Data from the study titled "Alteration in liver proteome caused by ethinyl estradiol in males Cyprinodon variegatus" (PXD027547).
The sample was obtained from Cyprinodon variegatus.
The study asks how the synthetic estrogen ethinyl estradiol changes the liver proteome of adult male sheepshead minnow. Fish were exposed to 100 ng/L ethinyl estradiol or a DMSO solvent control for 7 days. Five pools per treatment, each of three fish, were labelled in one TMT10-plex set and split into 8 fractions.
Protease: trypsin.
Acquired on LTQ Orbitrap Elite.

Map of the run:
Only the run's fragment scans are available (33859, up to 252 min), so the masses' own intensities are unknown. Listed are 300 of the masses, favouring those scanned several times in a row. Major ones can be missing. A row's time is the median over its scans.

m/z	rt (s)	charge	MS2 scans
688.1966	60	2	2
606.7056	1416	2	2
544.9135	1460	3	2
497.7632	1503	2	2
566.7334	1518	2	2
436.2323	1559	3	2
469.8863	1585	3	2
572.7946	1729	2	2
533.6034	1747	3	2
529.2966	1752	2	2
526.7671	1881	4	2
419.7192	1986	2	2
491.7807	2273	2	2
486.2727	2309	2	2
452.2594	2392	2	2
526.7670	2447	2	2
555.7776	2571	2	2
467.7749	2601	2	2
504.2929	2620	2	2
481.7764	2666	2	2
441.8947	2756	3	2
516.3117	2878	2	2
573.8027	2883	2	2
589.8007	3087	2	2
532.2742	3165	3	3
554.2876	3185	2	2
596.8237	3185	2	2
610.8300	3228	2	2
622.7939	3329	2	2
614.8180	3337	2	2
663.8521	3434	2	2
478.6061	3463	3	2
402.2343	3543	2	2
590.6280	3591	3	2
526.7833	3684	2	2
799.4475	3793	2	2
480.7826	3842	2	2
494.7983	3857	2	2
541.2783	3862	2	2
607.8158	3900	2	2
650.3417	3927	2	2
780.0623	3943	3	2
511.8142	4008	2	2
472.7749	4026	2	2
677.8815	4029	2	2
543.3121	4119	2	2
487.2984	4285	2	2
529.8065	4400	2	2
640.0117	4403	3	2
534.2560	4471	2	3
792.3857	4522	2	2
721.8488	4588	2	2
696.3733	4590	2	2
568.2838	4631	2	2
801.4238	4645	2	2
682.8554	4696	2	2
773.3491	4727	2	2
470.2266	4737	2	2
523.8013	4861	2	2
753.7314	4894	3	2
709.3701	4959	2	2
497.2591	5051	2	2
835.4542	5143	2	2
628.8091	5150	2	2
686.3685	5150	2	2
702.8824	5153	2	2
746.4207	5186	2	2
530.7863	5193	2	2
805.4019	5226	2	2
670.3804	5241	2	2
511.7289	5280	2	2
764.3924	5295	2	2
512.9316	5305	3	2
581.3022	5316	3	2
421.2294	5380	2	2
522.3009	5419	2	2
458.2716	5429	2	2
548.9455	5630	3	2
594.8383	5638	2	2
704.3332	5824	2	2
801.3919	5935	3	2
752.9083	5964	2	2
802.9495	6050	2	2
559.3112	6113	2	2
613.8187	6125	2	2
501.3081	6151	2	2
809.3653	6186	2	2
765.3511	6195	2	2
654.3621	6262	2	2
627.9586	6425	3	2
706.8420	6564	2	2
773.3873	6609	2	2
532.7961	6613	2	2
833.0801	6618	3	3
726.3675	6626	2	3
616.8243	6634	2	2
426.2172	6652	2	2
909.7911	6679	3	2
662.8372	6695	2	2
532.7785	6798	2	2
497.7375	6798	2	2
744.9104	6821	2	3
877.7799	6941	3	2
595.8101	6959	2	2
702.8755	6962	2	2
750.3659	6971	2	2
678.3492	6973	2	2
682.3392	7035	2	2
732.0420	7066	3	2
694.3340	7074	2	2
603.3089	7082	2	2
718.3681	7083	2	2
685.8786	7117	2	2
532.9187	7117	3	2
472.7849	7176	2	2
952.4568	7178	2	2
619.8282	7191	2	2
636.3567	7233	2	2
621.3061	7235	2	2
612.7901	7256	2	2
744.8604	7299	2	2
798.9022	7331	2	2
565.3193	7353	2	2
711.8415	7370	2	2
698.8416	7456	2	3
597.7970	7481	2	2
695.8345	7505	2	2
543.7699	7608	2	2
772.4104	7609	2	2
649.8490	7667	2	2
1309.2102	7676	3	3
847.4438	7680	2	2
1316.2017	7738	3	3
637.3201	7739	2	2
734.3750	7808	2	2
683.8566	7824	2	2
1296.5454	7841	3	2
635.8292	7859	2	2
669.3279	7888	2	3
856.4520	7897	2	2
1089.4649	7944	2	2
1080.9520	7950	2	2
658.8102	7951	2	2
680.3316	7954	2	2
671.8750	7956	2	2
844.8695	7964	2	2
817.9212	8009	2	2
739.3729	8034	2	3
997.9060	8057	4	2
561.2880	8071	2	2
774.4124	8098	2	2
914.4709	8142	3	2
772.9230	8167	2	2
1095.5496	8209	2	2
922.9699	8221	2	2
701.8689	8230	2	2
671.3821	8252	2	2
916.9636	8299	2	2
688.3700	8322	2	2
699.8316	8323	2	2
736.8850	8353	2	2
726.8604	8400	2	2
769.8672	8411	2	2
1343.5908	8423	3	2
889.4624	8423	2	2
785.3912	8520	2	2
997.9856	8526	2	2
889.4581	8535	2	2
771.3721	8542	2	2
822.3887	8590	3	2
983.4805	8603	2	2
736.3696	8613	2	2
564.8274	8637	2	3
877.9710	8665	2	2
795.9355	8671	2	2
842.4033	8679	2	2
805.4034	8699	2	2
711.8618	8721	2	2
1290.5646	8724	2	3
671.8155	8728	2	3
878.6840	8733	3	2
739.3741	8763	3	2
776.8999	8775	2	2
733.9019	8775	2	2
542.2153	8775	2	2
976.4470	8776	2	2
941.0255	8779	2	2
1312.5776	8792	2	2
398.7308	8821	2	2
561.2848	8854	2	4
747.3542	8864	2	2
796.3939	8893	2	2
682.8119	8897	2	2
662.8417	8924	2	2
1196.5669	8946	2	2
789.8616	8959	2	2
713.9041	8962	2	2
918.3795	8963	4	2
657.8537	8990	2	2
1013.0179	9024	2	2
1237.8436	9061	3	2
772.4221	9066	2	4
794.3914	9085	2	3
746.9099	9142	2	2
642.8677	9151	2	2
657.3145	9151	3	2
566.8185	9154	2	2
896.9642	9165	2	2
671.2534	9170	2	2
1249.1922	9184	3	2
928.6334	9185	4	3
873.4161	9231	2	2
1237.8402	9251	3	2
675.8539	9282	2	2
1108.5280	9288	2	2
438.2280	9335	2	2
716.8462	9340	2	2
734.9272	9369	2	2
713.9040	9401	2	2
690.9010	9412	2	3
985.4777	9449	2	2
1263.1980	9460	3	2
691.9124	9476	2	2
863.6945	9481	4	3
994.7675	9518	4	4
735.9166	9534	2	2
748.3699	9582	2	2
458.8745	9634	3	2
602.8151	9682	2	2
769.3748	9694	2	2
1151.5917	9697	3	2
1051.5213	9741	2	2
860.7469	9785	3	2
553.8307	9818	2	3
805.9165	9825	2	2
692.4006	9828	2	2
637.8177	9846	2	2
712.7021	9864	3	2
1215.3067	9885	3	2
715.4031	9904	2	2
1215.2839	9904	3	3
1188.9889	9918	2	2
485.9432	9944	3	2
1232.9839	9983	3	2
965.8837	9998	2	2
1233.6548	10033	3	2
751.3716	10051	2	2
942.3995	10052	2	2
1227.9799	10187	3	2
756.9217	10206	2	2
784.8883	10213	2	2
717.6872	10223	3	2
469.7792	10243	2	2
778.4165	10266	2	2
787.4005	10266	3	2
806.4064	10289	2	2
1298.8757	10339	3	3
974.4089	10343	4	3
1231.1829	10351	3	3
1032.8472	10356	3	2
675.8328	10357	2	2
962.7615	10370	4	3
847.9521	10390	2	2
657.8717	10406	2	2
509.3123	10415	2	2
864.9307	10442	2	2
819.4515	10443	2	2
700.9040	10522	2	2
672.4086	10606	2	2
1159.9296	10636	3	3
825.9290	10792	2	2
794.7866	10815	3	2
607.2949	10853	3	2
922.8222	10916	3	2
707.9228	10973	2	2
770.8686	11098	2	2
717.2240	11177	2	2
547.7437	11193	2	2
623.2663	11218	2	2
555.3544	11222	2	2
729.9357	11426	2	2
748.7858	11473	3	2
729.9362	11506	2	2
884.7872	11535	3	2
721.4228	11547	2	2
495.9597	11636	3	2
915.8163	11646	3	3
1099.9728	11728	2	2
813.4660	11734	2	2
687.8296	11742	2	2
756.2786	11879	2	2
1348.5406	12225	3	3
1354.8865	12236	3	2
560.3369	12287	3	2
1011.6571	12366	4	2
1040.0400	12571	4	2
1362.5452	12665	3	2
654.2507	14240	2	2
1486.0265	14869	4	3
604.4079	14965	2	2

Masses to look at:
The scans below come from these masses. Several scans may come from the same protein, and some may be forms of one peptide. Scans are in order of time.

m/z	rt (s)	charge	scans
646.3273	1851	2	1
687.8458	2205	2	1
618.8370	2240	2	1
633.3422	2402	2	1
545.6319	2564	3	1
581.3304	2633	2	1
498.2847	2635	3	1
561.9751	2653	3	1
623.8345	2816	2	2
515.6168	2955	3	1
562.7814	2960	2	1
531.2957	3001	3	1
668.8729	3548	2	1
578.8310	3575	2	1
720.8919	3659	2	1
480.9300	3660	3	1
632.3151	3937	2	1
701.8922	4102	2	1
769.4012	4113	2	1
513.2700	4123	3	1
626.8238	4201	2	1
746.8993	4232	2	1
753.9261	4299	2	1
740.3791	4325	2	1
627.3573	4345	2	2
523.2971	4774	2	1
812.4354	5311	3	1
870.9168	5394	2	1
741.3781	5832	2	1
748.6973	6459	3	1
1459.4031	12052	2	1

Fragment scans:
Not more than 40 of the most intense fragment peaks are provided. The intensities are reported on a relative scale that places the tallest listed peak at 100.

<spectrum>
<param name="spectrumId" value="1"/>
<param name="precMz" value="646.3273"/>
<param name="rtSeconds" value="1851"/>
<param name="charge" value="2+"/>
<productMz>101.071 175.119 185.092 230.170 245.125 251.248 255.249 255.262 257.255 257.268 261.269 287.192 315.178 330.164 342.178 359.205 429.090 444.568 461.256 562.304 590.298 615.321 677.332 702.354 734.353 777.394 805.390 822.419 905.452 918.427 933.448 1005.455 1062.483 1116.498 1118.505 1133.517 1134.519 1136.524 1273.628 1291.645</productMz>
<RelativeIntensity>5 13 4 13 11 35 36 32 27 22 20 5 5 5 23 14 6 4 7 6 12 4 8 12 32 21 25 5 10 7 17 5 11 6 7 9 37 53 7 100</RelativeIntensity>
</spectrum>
Peptide call: (+229.16)-GSSESGAQPSR 99%
Assigned peaks: 175.119: y1, 359.205: y3, 615.321: y6, 702.354: y7, 918.427: y9, 1005.455: y10, 287.192: b1, 461.256: b3, 590.298: b4, 677.332: b5, 734.353: b6, 805.390: b7, 933.448: b8, 245.125: y2-NH3, 342.178: y3-NH3, 562.304: a4, 777.394: a7, 905.452: a8, 1291.645: precursor, 101.071: Q immonium, 230.170: tag ion

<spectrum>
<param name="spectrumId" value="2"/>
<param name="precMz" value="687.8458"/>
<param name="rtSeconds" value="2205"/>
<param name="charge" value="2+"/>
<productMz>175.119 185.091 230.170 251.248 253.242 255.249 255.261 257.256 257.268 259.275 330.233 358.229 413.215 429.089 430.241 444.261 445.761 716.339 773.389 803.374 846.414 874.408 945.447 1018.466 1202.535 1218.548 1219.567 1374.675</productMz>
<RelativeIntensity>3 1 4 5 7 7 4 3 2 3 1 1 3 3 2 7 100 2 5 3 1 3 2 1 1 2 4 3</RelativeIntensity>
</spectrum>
Peptide call: (+229.16)-QEDGGSAAPSAR 90%
Assigned peaks: 175.119: y1, 430.241: y4, 773.389: y9, 358.229: b1, 716.339: b5, 803.374: b6, 874.408: b7, 945.447: b8, 413.215: y4-NH3, 330.233: a1, 846.414: a7, 1374.675: precursor, 230.170: tag ion

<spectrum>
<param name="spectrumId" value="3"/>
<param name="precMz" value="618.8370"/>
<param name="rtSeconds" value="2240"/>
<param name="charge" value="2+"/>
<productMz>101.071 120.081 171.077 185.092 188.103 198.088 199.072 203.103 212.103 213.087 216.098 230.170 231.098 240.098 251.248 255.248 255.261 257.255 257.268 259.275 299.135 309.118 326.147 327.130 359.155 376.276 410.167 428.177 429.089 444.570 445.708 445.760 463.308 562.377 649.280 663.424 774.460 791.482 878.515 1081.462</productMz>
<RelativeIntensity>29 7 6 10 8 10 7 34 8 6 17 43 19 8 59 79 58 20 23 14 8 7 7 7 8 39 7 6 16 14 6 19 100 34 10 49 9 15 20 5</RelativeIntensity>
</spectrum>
Peptide call: TEQSQTVSK(+229.16) 99%
Assigned peaks: 376.276: y1, 463.308: y2, 562.377: y3, 663.424: y4, 791.482: y5, 878.515: y6, 231.098: b2, 359.155: b3, 774.460: y5-NH3, 213.087: b2-H2O, 428.177: b4-H2O, 203.103: a2, 101.071: Q immonium, 230.170: tag ion

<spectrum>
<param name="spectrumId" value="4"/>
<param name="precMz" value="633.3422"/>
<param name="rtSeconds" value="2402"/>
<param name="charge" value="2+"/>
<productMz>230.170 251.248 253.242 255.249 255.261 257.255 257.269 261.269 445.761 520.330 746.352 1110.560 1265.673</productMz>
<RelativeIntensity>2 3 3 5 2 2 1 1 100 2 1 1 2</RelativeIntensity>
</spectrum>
Peptide call: (+229.16)-SAQDN(+0.98)GSK(+229.16) 45%
Assigned peaks: 520.330: y3, 746.352: b5, 1265.673: precursor, 230.170: tag ion

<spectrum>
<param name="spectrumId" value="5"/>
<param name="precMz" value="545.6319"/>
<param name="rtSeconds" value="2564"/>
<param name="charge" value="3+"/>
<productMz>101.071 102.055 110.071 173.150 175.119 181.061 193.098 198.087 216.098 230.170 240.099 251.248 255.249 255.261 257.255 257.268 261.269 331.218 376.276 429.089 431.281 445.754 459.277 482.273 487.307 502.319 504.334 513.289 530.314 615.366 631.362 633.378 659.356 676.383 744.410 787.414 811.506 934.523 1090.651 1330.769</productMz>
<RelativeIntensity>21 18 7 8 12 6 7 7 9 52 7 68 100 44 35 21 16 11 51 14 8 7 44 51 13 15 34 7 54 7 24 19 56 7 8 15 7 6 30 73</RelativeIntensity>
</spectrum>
Peptide call: (+229.16)-TQAEQSQEQK(+229.16) 99%
Assigned peaks: 376.276: y1, 504.334: y2, 633.378: y3, 331.218: b1, 459.277: b2, 530.314: b3, 659.356: b4, 787.414: b5, 487.307: y2-NH3, 615.366: y3-H2O, 744.410: y4-NH3, 513.289: b3-NH3, 431.281: a2, 502.319: a3, 631.362: a4, 101.071: Q immonium, 102.055: E immonium, 230.170: tag ion

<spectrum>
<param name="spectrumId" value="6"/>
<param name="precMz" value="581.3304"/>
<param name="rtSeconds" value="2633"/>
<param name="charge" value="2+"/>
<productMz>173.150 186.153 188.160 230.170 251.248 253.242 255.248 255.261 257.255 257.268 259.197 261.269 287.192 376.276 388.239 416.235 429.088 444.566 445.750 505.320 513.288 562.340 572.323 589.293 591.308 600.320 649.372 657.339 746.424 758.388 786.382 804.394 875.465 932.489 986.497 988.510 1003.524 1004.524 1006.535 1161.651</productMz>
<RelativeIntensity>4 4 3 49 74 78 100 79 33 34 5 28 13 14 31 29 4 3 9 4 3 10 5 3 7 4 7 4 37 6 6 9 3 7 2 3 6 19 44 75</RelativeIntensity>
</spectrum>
Peptide call: (+229.16)-GEPSGEK(+229.16) 99%
Assigned peaks: 376.276: y1, 505.320: y2, 562.340: y3, 649.372: y4, 746.424: y5, 875.465: y6, 287.192: b1, 416.235: b2, 513.288: b3, 600.320: b4, 657.339: b5, 786.382: b6, 259.197: a1, 388.239: a2, 758.388: a6, 572.323: precursor-H2O++, 1161.651: precursor, 230.170: tag ion

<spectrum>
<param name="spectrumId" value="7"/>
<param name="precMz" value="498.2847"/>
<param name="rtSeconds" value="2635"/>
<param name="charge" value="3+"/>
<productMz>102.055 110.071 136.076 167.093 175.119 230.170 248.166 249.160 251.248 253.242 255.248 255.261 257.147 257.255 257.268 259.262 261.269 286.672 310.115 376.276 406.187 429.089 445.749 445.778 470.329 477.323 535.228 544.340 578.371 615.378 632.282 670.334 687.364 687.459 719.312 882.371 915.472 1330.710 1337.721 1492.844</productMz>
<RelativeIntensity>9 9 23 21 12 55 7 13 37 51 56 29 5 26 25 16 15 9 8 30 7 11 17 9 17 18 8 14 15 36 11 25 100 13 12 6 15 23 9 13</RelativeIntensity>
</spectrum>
Peptide call: (+229.16)-RGEDVETTK(+229.16) 99%
Assigned peaks: 376.276: y1, 477.323: y2, 578.371: y3, 286.672: b3++, 687.364: b4, 915.472: b6, 670.334: b4-NH3, 544.340: a3, 1492.844: precursor, 102.055: E immonium, 230.170: tag ion

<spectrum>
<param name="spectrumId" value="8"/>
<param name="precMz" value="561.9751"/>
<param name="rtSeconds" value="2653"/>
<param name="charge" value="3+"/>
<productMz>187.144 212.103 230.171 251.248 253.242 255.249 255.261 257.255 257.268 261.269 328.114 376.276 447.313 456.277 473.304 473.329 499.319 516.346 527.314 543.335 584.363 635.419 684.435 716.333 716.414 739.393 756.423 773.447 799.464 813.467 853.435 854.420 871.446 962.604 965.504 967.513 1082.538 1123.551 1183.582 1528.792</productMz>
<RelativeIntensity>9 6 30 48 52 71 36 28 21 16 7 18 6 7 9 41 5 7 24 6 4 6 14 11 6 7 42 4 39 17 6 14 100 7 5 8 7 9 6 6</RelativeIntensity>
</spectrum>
Peptide call: (+229.16)-SRAPDDPNEPK(+229.16) 99%
Assigned peaks: 376.276: y1, 473.329: y2, 716.414: y4, 813.467: y5, 473.304: b2, 756.423: b5, 871.446: b6, 1082.538: b8, 584.363: y3-H2O, 1123.551: y8-NH3, 456.277: b2-NH3, 527.314: b3-NH3, 739.393: b5-NH3, 853.435: b6-H2O, 854.420: b6-NH3, 516.346: a3, 212.103: internal PN, 328.114: internal PDD, 230.171: tag ion

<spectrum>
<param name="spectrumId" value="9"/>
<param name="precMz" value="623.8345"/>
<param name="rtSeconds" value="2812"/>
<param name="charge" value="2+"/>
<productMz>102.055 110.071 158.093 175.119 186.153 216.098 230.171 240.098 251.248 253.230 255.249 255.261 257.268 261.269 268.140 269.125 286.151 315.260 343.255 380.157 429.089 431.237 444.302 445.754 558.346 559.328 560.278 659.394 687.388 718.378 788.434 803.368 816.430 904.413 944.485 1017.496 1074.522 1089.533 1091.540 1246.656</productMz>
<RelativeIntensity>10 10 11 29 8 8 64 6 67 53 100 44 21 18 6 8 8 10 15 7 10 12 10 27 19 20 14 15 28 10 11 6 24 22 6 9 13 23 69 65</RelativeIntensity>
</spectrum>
Peptide call: (+229.16)-LTNEEQQR 99%
Assigned peaks: 175.119: y1, 431.237: y3, 560.278: y4, 803.368: y6, 904.413: y7, 343.255: b1, 444.302: b2, 558.346: b3, 687.388: b4, 816.430: b5, 944.485: b6, 158.093: y1-NH3, 286.151: y2-NH3, 315.260: a1, 659.394: a4, 788.434: a5, 1246.656: precursor, 102.055: E immonium, 230.171: tag ion

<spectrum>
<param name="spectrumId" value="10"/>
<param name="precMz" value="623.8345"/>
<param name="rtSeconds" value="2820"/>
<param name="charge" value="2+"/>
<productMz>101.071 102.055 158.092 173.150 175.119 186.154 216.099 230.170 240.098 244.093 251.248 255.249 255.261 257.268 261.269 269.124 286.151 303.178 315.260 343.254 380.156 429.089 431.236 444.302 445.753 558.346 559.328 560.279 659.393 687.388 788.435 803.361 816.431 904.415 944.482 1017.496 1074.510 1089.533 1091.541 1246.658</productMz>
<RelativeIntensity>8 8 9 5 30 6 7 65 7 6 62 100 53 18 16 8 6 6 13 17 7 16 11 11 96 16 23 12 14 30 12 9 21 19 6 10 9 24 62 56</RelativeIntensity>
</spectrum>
The same precursor as scan 9 and at about the same time. The peaks in common include scan 9's b4, b5, b6, y1, y3, y4, y6 and y7.
Peptide call: (+229.16)-LTNEEQQR 99%
Assigned peaks: 175.119: y1, 303.178: y2, 431.236: y3, 560.279: y4, 803.361: y6, 904.415: y7, 343.254: b1, 444.302: b2, 558.346: b3, 687.388: b4, 816.431: b5, 944.482: b6, 158.092: y1-NH3, 286.151: y2-NH3, 315.260: a1, 659.393: a4, 788.435: a5, 1246.658: precursor, 101.071: Q immonium, 102.055: E immonium, 230.170: tag ion

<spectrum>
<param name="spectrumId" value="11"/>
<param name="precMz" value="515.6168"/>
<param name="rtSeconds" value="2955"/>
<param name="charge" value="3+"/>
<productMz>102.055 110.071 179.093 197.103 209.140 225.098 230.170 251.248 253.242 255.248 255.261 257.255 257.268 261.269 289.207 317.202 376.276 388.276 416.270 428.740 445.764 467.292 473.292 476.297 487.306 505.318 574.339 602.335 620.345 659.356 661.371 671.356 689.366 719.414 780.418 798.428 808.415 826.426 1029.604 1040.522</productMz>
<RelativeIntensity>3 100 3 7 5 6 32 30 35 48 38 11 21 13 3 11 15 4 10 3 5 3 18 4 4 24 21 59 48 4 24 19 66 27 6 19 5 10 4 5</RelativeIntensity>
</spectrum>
Peptide call: (+229.16)-SVGESHVDEK(+229.16) 99%
Assigned peaks: 376.276: y1, 505.318: y2, 620.345: y3, 719.414: y4, 428.740: y5++, 317.202: b1, 416.270: b2, 473.292: b3, 602.335: b4, 689.366: b5, 826.426: b6, 1040.522: b8, 487.306: y2-H2O, 671.356: b5-H2O, 808.415: b6-H2O, 289.207: a1, 388.276: a2, 574.339: a4, 661.371: a5, 798.428: a6, 197.103: internal SH-CO, 225.098: internal SH, 102.055: E immonium, 110.071: H immonium, 230.170: tag ion

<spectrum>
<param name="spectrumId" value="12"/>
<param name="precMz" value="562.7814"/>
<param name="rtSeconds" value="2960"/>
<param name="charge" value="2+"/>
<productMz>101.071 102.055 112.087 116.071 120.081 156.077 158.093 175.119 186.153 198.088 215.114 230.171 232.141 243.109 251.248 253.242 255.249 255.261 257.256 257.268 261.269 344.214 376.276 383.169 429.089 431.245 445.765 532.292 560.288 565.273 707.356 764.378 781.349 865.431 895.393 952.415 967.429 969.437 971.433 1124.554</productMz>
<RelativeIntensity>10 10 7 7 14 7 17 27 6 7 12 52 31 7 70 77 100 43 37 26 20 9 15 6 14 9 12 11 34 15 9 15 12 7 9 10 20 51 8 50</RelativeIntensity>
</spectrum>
Peptide call: (+229.16)-NSEFGEGR 99%
Assigned peaks: 175.119: y1, 232.141: y2, 565.273: y5, 781.349: y7, 344.214: b1, 431.245: b2, 560.288: b3, 707.356: b4, 764.378: b5, 158.093: y1-NH3, 215.114: y2-NH3, 532.292: a3, 1124.554: precursor, 102.055: E immonium, 112.087: R-NH3 immonium, 120.081: F immonium, 230.171: tag ion

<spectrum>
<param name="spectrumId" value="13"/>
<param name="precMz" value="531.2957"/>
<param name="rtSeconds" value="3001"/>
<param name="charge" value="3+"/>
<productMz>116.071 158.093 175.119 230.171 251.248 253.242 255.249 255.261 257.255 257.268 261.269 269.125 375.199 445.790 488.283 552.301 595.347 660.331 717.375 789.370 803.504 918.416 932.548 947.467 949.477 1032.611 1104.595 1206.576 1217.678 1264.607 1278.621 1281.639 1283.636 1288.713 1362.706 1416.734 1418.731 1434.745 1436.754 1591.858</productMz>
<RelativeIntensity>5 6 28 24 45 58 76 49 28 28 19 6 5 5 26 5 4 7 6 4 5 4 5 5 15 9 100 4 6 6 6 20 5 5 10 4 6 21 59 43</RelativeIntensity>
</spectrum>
Peptide call: (+229.16)-SK(+229.16)EEGDIAER 99%
Assigned peaks: 175.119: y1, 375.199: y3, 488.283: y4, 660.331: y6, 789.370: y7, 918.416: y8, 803.504: b3, 932.548: b4, 1104.595: b6, 1217.678: b7, 1288.713: b8, 158.093: y1-NH3, 230.171: tag ion

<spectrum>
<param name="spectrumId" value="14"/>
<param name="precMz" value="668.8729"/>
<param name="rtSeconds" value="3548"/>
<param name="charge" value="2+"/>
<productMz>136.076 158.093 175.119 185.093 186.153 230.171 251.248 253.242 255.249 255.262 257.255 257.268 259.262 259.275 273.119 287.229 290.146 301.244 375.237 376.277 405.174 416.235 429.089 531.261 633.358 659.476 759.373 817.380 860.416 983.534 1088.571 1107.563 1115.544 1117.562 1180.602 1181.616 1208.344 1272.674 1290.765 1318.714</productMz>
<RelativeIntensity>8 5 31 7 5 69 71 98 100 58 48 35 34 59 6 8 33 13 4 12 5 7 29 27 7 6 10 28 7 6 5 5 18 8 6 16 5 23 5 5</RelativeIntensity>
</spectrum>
Relative to scan 7, the neutral mass is about 156.10 Da lighter. Shared peaks include scan 7's y1. Shifted by that mass: that scan's b4 to 531.261 (b3 here), b6 to 759.373 (b5 here).
Peptide call: (+229.16)-GEDVETTK(+229.16) 70%
Assigned peaks: 376.277: y1, 416.235: b2, 531.261: b3, 759.373: b5, 860.416: b6, 230.171: tag ion

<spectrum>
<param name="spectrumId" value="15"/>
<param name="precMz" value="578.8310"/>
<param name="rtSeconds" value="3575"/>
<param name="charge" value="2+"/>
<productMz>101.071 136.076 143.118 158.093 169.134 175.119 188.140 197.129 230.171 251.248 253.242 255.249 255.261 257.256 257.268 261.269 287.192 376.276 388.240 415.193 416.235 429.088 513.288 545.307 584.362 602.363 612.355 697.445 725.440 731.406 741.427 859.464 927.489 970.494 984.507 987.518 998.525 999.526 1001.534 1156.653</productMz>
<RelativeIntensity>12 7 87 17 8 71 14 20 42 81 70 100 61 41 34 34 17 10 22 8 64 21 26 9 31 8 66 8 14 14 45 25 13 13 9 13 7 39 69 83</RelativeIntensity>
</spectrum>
Peptide call: (+229.16)-GEPVIQER 85%
Assigned peaks: 175.119: y1, 545.307: y4, 741.427: y6, 287.192: b1, 416.235: b2, 513.288: b3, 612.355: b4, 725.440: b5, 158.093: y1-NH3, 415.193: y3-NH3, 388.240: a2, 584.362: a4, 697.445: a5, 1156.653: precursor, 101.071: Q immonium, 230.171: tag ion

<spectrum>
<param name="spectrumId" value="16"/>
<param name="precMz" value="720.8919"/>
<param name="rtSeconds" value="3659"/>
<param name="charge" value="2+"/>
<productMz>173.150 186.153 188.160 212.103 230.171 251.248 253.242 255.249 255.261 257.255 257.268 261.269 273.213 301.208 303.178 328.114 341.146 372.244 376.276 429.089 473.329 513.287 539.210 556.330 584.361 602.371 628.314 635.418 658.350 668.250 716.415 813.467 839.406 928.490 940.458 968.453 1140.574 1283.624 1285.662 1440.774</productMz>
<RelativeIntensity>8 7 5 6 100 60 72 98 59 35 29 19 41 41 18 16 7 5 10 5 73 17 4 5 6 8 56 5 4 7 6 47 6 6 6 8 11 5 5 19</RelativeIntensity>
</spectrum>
Against scan 8, this peptide measures about 243.13 Da lighter. The peaks in common include scan 8's y1, y2, y4 and y5. Moved by the same mass: scan 8's b5 to 513.287 (b3 here), b6 to 628.314 (b4 here), b8 to 839.406 (b6 here).
Peptide call: (+229.16)-APDDPNEPK(+229.16) 99%
Assigned peaks: 376.276: y1, 473.329: y2, 602.371: y3, 716.415: y4, 813.467: y5, 928.490: y6, 1140.574: y8, 301.208: b1, 513.287: b3, 628.314: b4, 839.406: b6, 968.453: b7, 584.361: y3-H2O, 273.213: a1, 940.458: a7, 1440.774: precursor, 328.114: internal PDD, 341.146: internal PNE, 539.210: internal PDDPN, 668.250: internal PDDPNE, 230.171: tag ion

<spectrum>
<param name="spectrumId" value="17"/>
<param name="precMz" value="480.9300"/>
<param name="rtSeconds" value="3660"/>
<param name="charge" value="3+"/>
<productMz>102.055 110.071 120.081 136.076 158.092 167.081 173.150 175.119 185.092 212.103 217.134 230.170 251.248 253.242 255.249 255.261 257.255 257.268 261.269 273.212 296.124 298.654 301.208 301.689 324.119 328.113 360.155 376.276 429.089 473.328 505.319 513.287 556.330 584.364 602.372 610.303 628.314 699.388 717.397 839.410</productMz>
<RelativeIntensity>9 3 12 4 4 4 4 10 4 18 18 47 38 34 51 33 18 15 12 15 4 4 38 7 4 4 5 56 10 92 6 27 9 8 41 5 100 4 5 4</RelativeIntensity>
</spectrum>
The same neutral mass as scan 16, at another charge and at about the same time. Recurring here: scan 16's b1, b3, b4, b6, y1, y2 and y3.
Peptide call: (+229.16)-APDDPNEPK(+229.16) 99%
Assigned peaks: 376.276: y1, 473.328: y2, 602.372: y3, 301.689: y3++, 301.208: b1, 513.287: b3, 628.314: b4, 839.410: b6, 584.364: y3-H2O, 699.388: y4-NH3, 610.303: b4-H2O, 273.212: a1, 212.103: internal PN, 328.113: internal PDD, 102.055: E immonium, 230.170: tag ion

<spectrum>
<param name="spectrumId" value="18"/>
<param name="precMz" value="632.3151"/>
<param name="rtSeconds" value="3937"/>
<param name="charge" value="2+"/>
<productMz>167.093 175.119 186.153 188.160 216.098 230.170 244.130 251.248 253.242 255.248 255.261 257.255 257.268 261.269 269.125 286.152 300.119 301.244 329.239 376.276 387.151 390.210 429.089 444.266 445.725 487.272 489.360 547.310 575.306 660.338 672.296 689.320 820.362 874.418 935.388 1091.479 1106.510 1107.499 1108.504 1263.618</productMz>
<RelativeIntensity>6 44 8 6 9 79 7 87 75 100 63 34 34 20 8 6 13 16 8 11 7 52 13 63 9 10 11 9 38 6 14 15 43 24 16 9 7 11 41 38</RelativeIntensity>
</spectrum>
Peptide call: (+229.16)-VDMPSDSQR 99%
Assigned peaks: 175.119: y1, 390.210: y3, 689.320: y6, 820.362: y7, 935.388: y8, 329.239: b1, 444.266: b2, 575.306: b3, 874.418: b6, 286.152: y2-NH3, 672.296: y6-NH3, 301.244: a1, 547.310: a3, 1263.618: precursor, 300.119: internal PSD, 387.151: internal PSDS, 230.170: tag ion

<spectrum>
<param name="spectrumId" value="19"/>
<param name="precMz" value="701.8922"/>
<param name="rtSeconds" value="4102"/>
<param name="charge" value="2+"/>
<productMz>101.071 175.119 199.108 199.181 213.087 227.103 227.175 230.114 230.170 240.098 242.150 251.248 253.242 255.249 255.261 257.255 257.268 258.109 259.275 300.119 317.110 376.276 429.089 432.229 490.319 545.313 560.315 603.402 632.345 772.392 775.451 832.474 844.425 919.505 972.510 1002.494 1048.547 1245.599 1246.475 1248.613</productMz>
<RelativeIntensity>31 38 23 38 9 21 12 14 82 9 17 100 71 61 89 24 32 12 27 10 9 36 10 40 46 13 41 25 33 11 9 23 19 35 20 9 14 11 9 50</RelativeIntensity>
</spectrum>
Peptide call: ILQESGGDINK(+229.16) 99%
Assigned peaks: 376.276: y1, 490.319: y2, 603.402: y3, 775.451: y5, 832.474: y6, 919.505: y7, 1048.547: y8, 227.175: b2, 199.181: a2, 317.110: internal SGGD, 101.071: Q immonium, 230.170: tag ion

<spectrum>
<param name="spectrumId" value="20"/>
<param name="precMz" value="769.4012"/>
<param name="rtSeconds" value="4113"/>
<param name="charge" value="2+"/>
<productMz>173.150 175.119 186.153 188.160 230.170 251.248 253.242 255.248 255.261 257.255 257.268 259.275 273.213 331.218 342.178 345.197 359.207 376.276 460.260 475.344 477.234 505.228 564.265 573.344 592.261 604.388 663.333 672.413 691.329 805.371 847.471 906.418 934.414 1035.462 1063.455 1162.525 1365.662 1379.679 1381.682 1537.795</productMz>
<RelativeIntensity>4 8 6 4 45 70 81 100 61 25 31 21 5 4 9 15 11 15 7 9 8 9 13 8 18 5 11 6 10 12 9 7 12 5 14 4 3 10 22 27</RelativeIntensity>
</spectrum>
Peptide call: (+229.16)-DC(+57.02)SVNEEVK(+229.16) 99%
Assigned peaks: 376.276: y1, 475.344: y2, 604.388: y3, 847.471: y5, 345.197: b1, 505.228: b2, 592.261: b3, 691.329: b4, 805.371: b5, 934.414: b6, 1063.455: b7, 1162.525: b8, 477.234: a2, 564.265: a3, 663.333: a4, 906.418: a6, 1035.462: a7, 1537.795: precursor, 230.170: tag ion

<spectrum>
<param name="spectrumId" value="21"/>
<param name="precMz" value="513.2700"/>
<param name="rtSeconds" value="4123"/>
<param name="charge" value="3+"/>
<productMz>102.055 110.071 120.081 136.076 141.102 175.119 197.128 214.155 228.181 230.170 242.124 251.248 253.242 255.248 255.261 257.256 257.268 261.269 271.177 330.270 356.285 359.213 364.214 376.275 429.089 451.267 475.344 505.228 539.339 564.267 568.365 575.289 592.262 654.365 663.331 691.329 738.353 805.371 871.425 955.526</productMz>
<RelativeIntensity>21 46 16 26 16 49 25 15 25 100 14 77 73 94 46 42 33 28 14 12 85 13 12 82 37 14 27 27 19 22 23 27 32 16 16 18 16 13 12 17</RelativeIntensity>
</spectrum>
Same neutral mass as scan 20, at another charge and at about the same time. Recurring here: scan 20's b2, b3, b4, b5, y1 and y2.
Peptide call: (+229.16)-DC(+57.02)SVNEEVK(+229.16) 99%
Assigned peaks: 376.275: y1, 475.344: y2, 505.228: b2, 592.262: b3, 691.329: b4, 805.371: b5, 564.267: a3, 663.331: a4, 102.055: E immonium, 230.170: tag ion

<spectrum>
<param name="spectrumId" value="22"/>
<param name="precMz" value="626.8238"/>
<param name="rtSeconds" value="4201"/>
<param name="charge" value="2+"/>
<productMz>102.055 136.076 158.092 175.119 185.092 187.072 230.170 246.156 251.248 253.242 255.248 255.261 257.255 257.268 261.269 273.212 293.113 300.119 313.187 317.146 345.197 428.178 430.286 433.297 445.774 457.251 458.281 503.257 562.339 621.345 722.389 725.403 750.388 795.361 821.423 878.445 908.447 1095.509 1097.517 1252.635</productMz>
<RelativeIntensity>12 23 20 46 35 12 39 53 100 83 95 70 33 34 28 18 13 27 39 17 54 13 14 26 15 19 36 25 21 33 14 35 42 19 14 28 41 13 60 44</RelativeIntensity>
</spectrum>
Peptide call: (+229.16)-DIYEAGEAR 99%
Assigned peaks: 175.119: y1, 246.156: y2, 503.257: y5, 795.361: y7, 908.447: y8, 345.197: b1, 458.281: b2, 621.345: b3, 750.388: b4, 821.423: b5, 878.445: b6, 158.092: y1-NH3, 430.286: a2, 722.389: a4, 1252.635: precursor, 102.055: E immonium, 136.076: Y immonium, 230.170: tag ion

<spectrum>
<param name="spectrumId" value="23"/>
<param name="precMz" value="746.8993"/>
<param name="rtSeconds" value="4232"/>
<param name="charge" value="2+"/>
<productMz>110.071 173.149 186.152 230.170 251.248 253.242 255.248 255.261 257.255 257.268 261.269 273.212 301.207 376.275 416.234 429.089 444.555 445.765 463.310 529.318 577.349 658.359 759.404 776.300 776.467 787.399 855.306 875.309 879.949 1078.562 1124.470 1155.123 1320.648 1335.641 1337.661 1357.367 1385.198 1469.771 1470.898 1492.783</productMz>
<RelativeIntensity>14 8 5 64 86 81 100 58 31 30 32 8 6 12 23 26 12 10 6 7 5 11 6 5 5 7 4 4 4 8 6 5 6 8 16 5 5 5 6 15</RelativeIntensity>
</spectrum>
Peptide call: (+229.16)-ADLEEENSK(+229.16) 90%
Assigned peaks: 376.275: y1, 463.310: y2, 577.349: y3, 301.207: b1, 416.234: b2, 529.318: b3, 658.359: b4, 787.399: b5, 273.212: a1, 759.404: a5, 1492.783: precursor, 230.170: tag ion

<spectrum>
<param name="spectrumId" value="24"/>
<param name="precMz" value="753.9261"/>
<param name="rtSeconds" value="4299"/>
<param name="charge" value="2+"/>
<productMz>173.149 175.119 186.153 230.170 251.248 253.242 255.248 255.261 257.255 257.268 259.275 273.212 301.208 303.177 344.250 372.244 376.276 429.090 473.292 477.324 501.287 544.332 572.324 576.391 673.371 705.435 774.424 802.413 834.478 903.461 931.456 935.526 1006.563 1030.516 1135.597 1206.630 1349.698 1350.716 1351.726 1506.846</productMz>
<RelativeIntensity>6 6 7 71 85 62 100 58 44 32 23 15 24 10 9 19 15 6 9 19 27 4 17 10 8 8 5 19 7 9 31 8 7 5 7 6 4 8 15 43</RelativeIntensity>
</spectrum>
Peptide call: (+229.16)-AAEATEEVTK(+229.16) 99%
Assigned peaks: 376.276: y1, 477.324: y2, 576.391: y3, 705.435: y4, 834.478: y5, 935.526: y6, 1006.563: y7, 1135.597: y8, 1206.630: y9, 301.208: b1, 372.244: b2, 501.287: b3, 572.324: b4, 673.371: b5, 802.413: b6, 931.456: b7, 1030.516: b8, 273.212: a1, 344.250: a2, 473.292: a3, 544.332: a4, 774.424: a6, 903.461: a7, 1506.846: precursor, 230.170: tag ion

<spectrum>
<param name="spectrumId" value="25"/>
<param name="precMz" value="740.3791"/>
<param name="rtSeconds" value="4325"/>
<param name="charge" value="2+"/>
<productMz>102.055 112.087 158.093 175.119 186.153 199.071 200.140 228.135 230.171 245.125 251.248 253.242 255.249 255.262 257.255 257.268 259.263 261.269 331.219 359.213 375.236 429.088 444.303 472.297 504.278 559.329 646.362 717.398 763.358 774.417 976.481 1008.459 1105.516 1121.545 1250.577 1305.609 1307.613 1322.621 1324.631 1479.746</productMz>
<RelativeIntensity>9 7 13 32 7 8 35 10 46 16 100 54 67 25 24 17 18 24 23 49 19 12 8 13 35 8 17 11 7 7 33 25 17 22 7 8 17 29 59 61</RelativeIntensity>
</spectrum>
Peptide call: (+229.16)-EISSAGSDELSR 99%
Assigned peaks: 175.119: y1, 375.236: y3, 504.278: y4, 763.358: y7, 1008.459: y10, 1121.545: y11, 359.213: b1, 472.297: b2, 559.329: b3, 646.362: b4, 717.398: b5, 774.417: b6, 976.481: b8, 1105.516: b9, 158.093: y1-NH3, 245.125: y2-NH3, 331.219: a1, 444.303: a2, 1479.746: precursor, 102.055: E immonium, 112.087: R-NH3 immonium, 230.171: tag ion

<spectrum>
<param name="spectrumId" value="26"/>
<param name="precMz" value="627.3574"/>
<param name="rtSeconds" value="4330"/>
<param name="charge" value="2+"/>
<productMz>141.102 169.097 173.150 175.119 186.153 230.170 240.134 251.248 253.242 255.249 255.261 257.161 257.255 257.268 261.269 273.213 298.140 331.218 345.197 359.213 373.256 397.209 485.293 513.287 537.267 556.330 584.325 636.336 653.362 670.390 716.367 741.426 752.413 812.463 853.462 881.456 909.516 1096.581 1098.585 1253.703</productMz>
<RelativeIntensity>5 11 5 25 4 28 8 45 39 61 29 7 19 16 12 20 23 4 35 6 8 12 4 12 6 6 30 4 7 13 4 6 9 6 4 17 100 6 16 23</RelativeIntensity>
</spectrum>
Peptide call: (+229.16)-DPAAPAEVVR 99%
Assigned peaks: 175.119: y1, 373.256: y3, 670.390: y6, 741.426: y7, 812.463: y8, 909.516: y9, 345.197: b1, 513.287: b3, 584.325: b4, 752.413: b6, 881.456: b7, 257.161: y2-NH3, 653.362: y6-NH3, 485.293: a3, 556.330: a4, 853.462: a7, 1253.703: precursor, 141.102: internal PA-CO, 169.097: internal PA, 240.134: internal PAA, 298.140: internal PAE, 397.209: internal PAEV, 537.267: internal PAAPAE, 230.170: tag ion

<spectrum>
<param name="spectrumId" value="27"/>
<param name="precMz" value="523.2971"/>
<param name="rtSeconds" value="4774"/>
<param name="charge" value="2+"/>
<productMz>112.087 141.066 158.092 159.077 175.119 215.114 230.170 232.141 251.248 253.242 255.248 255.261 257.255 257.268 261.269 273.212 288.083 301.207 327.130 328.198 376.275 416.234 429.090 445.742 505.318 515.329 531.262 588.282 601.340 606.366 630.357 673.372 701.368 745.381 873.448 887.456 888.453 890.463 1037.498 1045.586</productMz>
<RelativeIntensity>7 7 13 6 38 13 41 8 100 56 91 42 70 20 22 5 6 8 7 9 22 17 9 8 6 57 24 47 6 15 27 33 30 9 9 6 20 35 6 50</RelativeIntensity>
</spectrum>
Peptide call: (+229.16)-ADDGLLGR 99%
Assigned peaks: 175.119: y1, 232.141: y2, 515.329: y5, 630.357: y6, 745.381: y7, 301.207: b1, 416.234: b2, 531.262: b3, 588.282: b4, 701.368: b5, 158.092: y1-NH3, 215.114: y2-NH3, 328.198: y3-NH3, 273.212: a1, 673.372: a5, 1045.586: precursor, 288.083: internal DDG, 112.087: R-NH3 immonium, 230.170: tag ion

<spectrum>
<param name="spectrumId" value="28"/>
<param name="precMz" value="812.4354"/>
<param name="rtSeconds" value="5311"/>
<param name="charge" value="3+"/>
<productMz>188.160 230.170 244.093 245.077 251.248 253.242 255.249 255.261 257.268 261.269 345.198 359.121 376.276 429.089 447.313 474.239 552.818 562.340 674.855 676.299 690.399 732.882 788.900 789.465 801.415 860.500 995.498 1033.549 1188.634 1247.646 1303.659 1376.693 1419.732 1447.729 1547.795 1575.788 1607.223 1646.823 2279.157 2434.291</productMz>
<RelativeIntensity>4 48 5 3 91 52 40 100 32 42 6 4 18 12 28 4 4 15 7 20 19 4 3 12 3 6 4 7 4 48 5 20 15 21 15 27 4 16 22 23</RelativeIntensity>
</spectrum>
Peptide call: (+229.16)-DESDK(+229.16)VDEAQAVQDAK(+229.16) 99%
Assigned peaks: 376.276: y1, 447.313: y2, 562.340: y3, 690.399: y4, 789.465: y5, 860.500: y6, 1188.634: y9, 1303.659: y10, 345.198: b1, 474.239: b2, 676.299: b4, 1033.549: b5, 1247.646: b7, 1376.693: b8, 1447.729: b9, 1575.788: b10, 1646.823: b11, 1419.732: a9, 1547.795: a10, 230.170: tag ion

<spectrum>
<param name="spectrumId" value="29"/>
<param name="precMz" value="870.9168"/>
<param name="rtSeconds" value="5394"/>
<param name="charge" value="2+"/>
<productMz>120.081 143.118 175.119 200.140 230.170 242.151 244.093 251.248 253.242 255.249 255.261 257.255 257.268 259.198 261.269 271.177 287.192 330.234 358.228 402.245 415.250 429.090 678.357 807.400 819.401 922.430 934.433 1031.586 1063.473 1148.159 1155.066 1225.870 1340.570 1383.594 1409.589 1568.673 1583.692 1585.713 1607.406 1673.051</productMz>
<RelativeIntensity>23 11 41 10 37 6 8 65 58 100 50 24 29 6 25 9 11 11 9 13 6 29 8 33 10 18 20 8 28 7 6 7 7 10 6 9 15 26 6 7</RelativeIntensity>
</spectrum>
Peptide call: (+229.16)-GAGTTSDDEFENLR 99%
Assigned peaks: 175.119: y1, 402.245: y3, 678.357: y5, 807.400: y6, 922.430: y7, 1383.594: y12, 287.192: b1, 358.228: b2, 415.250: b3, 819.401: b7, 934.433: b8, 1063.473: b9, 271.177: y2-NH3, 259.198: a1, 330.234: a2, 120.081: F immonium, 230.170: tag ion

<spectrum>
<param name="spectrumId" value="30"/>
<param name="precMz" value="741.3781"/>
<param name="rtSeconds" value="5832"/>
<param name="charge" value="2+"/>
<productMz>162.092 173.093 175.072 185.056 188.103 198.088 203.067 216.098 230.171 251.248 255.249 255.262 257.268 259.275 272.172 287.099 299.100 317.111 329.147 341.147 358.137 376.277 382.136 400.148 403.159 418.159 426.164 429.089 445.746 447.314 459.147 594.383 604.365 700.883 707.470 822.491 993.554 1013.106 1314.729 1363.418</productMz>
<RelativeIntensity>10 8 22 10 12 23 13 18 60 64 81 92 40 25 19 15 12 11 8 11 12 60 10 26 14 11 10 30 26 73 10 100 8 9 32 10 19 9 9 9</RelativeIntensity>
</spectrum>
Peptide call: DSNTAGNDIFAK(+229.16) 99%
Assigned peaks: 376.277: y1, 447.314: y2, 594.383: y3, 707.470: y4, 822.491: y5, 993.554: y7, 203.067: b2, 317.111: b3, 418.159: b4, 185.056: b2-H2O, 299.100: b3-H2O, 400.148: b4-H2O, 175.072: a2, 287.099: internal GND, 358.137: internal AGND, 230.171: tag ion

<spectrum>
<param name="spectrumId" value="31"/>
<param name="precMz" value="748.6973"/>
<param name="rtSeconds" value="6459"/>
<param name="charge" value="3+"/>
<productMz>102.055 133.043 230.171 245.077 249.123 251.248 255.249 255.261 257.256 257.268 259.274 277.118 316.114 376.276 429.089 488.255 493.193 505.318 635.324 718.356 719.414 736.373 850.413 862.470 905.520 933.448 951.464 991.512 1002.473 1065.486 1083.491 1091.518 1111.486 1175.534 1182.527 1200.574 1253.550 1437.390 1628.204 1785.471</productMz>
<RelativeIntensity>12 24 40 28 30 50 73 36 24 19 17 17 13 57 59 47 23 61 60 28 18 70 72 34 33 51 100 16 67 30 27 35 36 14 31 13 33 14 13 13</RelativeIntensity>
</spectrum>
Peptide call: (+229.16)-EEFTNTC(+57.02)AAEDEIEK(+229.16) 99%
Assigned peaks: 376.276: y1, 505.318: y2, 862.470: y5, 991.512: y6, 488.255: b2, 635.324: b3, 736.373: b4, 850.413: b5, 951.464: b6, 1111.486: b7, 1182.527: b8, 718.356: b4-H2O, 933.448: b6-H2O, 1083.491: a7, 245.077: internal ED, 249.123: internal FT, 277.118: internal EF, 316.114: internal AED, 102.055: E immonium, 133.043: C(cam) immonium, 230.171: tag ion

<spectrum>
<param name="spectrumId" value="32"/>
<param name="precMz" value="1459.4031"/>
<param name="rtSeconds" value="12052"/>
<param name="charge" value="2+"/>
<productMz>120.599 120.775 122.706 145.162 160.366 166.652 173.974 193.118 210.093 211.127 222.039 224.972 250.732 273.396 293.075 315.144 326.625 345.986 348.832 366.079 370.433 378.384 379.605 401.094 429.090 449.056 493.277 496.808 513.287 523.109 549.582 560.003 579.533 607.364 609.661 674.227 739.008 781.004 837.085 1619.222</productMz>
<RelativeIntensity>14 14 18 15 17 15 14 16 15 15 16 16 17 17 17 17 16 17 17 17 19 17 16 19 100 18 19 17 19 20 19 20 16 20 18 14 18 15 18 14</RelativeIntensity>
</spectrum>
Peptide call: unassigned

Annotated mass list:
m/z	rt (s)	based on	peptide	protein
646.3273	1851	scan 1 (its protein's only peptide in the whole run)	(+229.16)-GSSESGAQPSR	Ubiquilin-4 (A0A3Q2FMT7) (rests on one peptide)
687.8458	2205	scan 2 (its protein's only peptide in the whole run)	(+229.16)-QEDGGSAAPSAR	Vasodilator-stimulated phosphoprotein (A0A3Q2DZZ7) (rests on one peptide)
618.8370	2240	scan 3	TEQSQTVSK(+229.16)	Vacuolar protein sorting 13 homolog C (A0A3Q2C888)
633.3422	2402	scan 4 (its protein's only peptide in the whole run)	(+229.16)-SAQDN(+0.98)GSK(+229.16) (only a guess)	TIA1 cytotoxic granule-associated RNA binding protein-like 1 (A0A3Q2FJ44), if the peptide is right (rests on one peptide)
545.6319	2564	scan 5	(+229.16)-TQAEQSQEQK(+229.16)	Vacuolar protein sorting 13 homolog C (A0A3Q2C888)
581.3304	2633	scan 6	(+229.16)-GEPSGEK(+229.16)	Zgc:162944 (A0A3Q2GQL0)
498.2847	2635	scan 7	(+229.16)-RGEDVETTK(+229.16)	Endothelial differentiation-related factor 1 (A0A3Q2D9X5)
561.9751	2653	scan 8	(+229.16)-SRAPDDPNEPK(+229.16)	Chloride intracellular channel protein (A0A3Q2FUC2)
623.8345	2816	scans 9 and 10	(+229.16)-LTNEEQQR	Vacuolar protein sorting 13 homolog C (A0A3Q2C888)
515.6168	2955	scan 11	(+229.16)-SVGESHVDEK(+229.16)	Zgc:162944 (A0A3Q2GQL0)
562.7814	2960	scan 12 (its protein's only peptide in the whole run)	(+229.16)-NSEFGEGR	HHIP like 1 (A0A3Q2EC14) (rests on one peptide)
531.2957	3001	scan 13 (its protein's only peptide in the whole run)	(+229.16)-SK(+229.16)EEGDIAER	Oxygen-dependent coproporphyrinogen-III oxidase, mitochondrial (A0A3Q2EG19) (rests on one peptide)
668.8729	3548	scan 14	(+229.16)-GEDVETTK(+229.16) (uncertain)	Endothelial differentiation-related factor 1 (A0A3Q2D9X5), if the peptide is right
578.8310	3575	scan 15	(+229.16)-GEPVIQER	HECT, UBA and WWE domain containing E3 ubiquitin protein ligase 1 (A0A3Q2GRE3)
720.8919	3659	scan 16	(+229.16)-APDDPNEPK(+229.16)	Chloride intracellular channel protein (A0A3Q2FUC2)
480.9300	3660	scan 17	(+229.16)-APDDPNEPK(+229.16)	Chloride intracellular channel protein (A0A3Q2FUC2)
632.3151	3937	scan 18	(+229.16)-VDMPSDSQR	N-acetyltaurine hydrolase (A0A3Q2EGX4)
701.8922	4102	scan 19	ILQESGGDINK(+229.16)	N-acetyltaurine hydrolase (A0A3Q2EGX4)
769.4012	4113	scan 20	(+229.16)-DC(+57.02)SVNEEVK(+229.16)	Zgc:162944 (A0A3Q2GQL0)
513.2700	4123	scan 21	(+229.16)-DC(+57.02)SVNEEVK(+229.16)	Zgc:162944 (A0A3Q2GQL0)
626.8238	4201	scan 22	(+229.16)-DIYEAGEAR	Annexin (A0A3Q2DIX8)
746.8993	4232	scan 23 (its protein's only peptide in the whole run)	(+229.16)-ADLEEENSK(+229.16)	Pre-B-cell leukemia homeobox interacting protein 1a (A0A3Q2G0D5) (rests on one peptide)
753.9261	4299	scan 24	(+229.16)-AAEATEEVTK(+229.16)	Vacuolar protein sorting 13 homolog C (A0A3Q2C888)
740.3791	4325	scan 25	(+229.16)-EISSAGSDELSR	m7GpppX diphosphatase (A0A3Q2CUI5)
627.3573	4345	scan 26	(+229.16)-DPAAPAEVVR	N-acetyltaurine hydrolase (A0A3Q2EGX4)
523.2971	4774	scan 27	(+229.16)-ADDGLLGR	m7GpppX diphosphatase (A0A3Q2CUI5)
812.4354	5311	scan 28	(+229.16)-DESDK(+229.16)VDEAQAVQDAK(+229.16)	Annexin (A0A3Q2DIX8)
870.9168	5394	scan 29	(+229.16)-GAGTTSDDEFENLR	HECT, UBA and WWE domain containing E3 ubiquitin protein ligase 1 (A0A3Q2GRE3)
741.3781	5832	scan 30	DSNTAGNDIFAK(+229.16)	Chloride intracellular channel protein (A0A3Q2FUC2)
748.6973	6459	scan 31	(+229.16)-EEFTNTC(+57.02)AAEDEIEK(+229.16)	Chloride intracellular channel protein (A0A3Q2FUC2)
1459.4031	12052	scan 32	unlabelled	-

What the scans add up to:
- Scans 3, 5, 9, 10 and 24: 4 peptides of Vacuolar protein sorting 13 homolog C (A0A3Q2C888). These scans cover residues 120-127, 283-291, 1425-1434 and 2632-2641 of its 2798 residues.
- Scans 6, 11, 20 and 21: 3 peptides of Zgc:162944 (A0A3Q2GQL0). These scans cover residues 85-91, 141-149 and 212-221 of its 254 residues.
- Scans 8, 16, 17, 30 and 31: 4 peptides of Chloride intracellular channel protein (A0A3Q2FUC2). These scans cover residues 174-184, 279-290 and 394-408 of its 419 residues.
- Scans 15 and 29: 2 peptides of HECT, UBA and WWE domain containing E3 ubiquitin protein ligase 1 (A0A3Q2GRE3). These scans cover residues 1324-1331 and 1988-2001 of its 2497 residues.
- Scans 18, 19 and 26: 3 peptides of N-acetyltaurine hydrolase (A0A3Q2EGX4). These scans cover residues 205-225 and 269-277 of its 349 residues.
- Scans 22 and 28: 2 peptides of Annexin (A0A3Q2DIX8). These scans cover residues 163-187 of its 320 residues.
- Scans 25 and 27: 2 peptides of m7GpppX diphosphatase (A0A3Q2CUI5). These scans cover residues 9-20 and 316-323 of its 330 residues.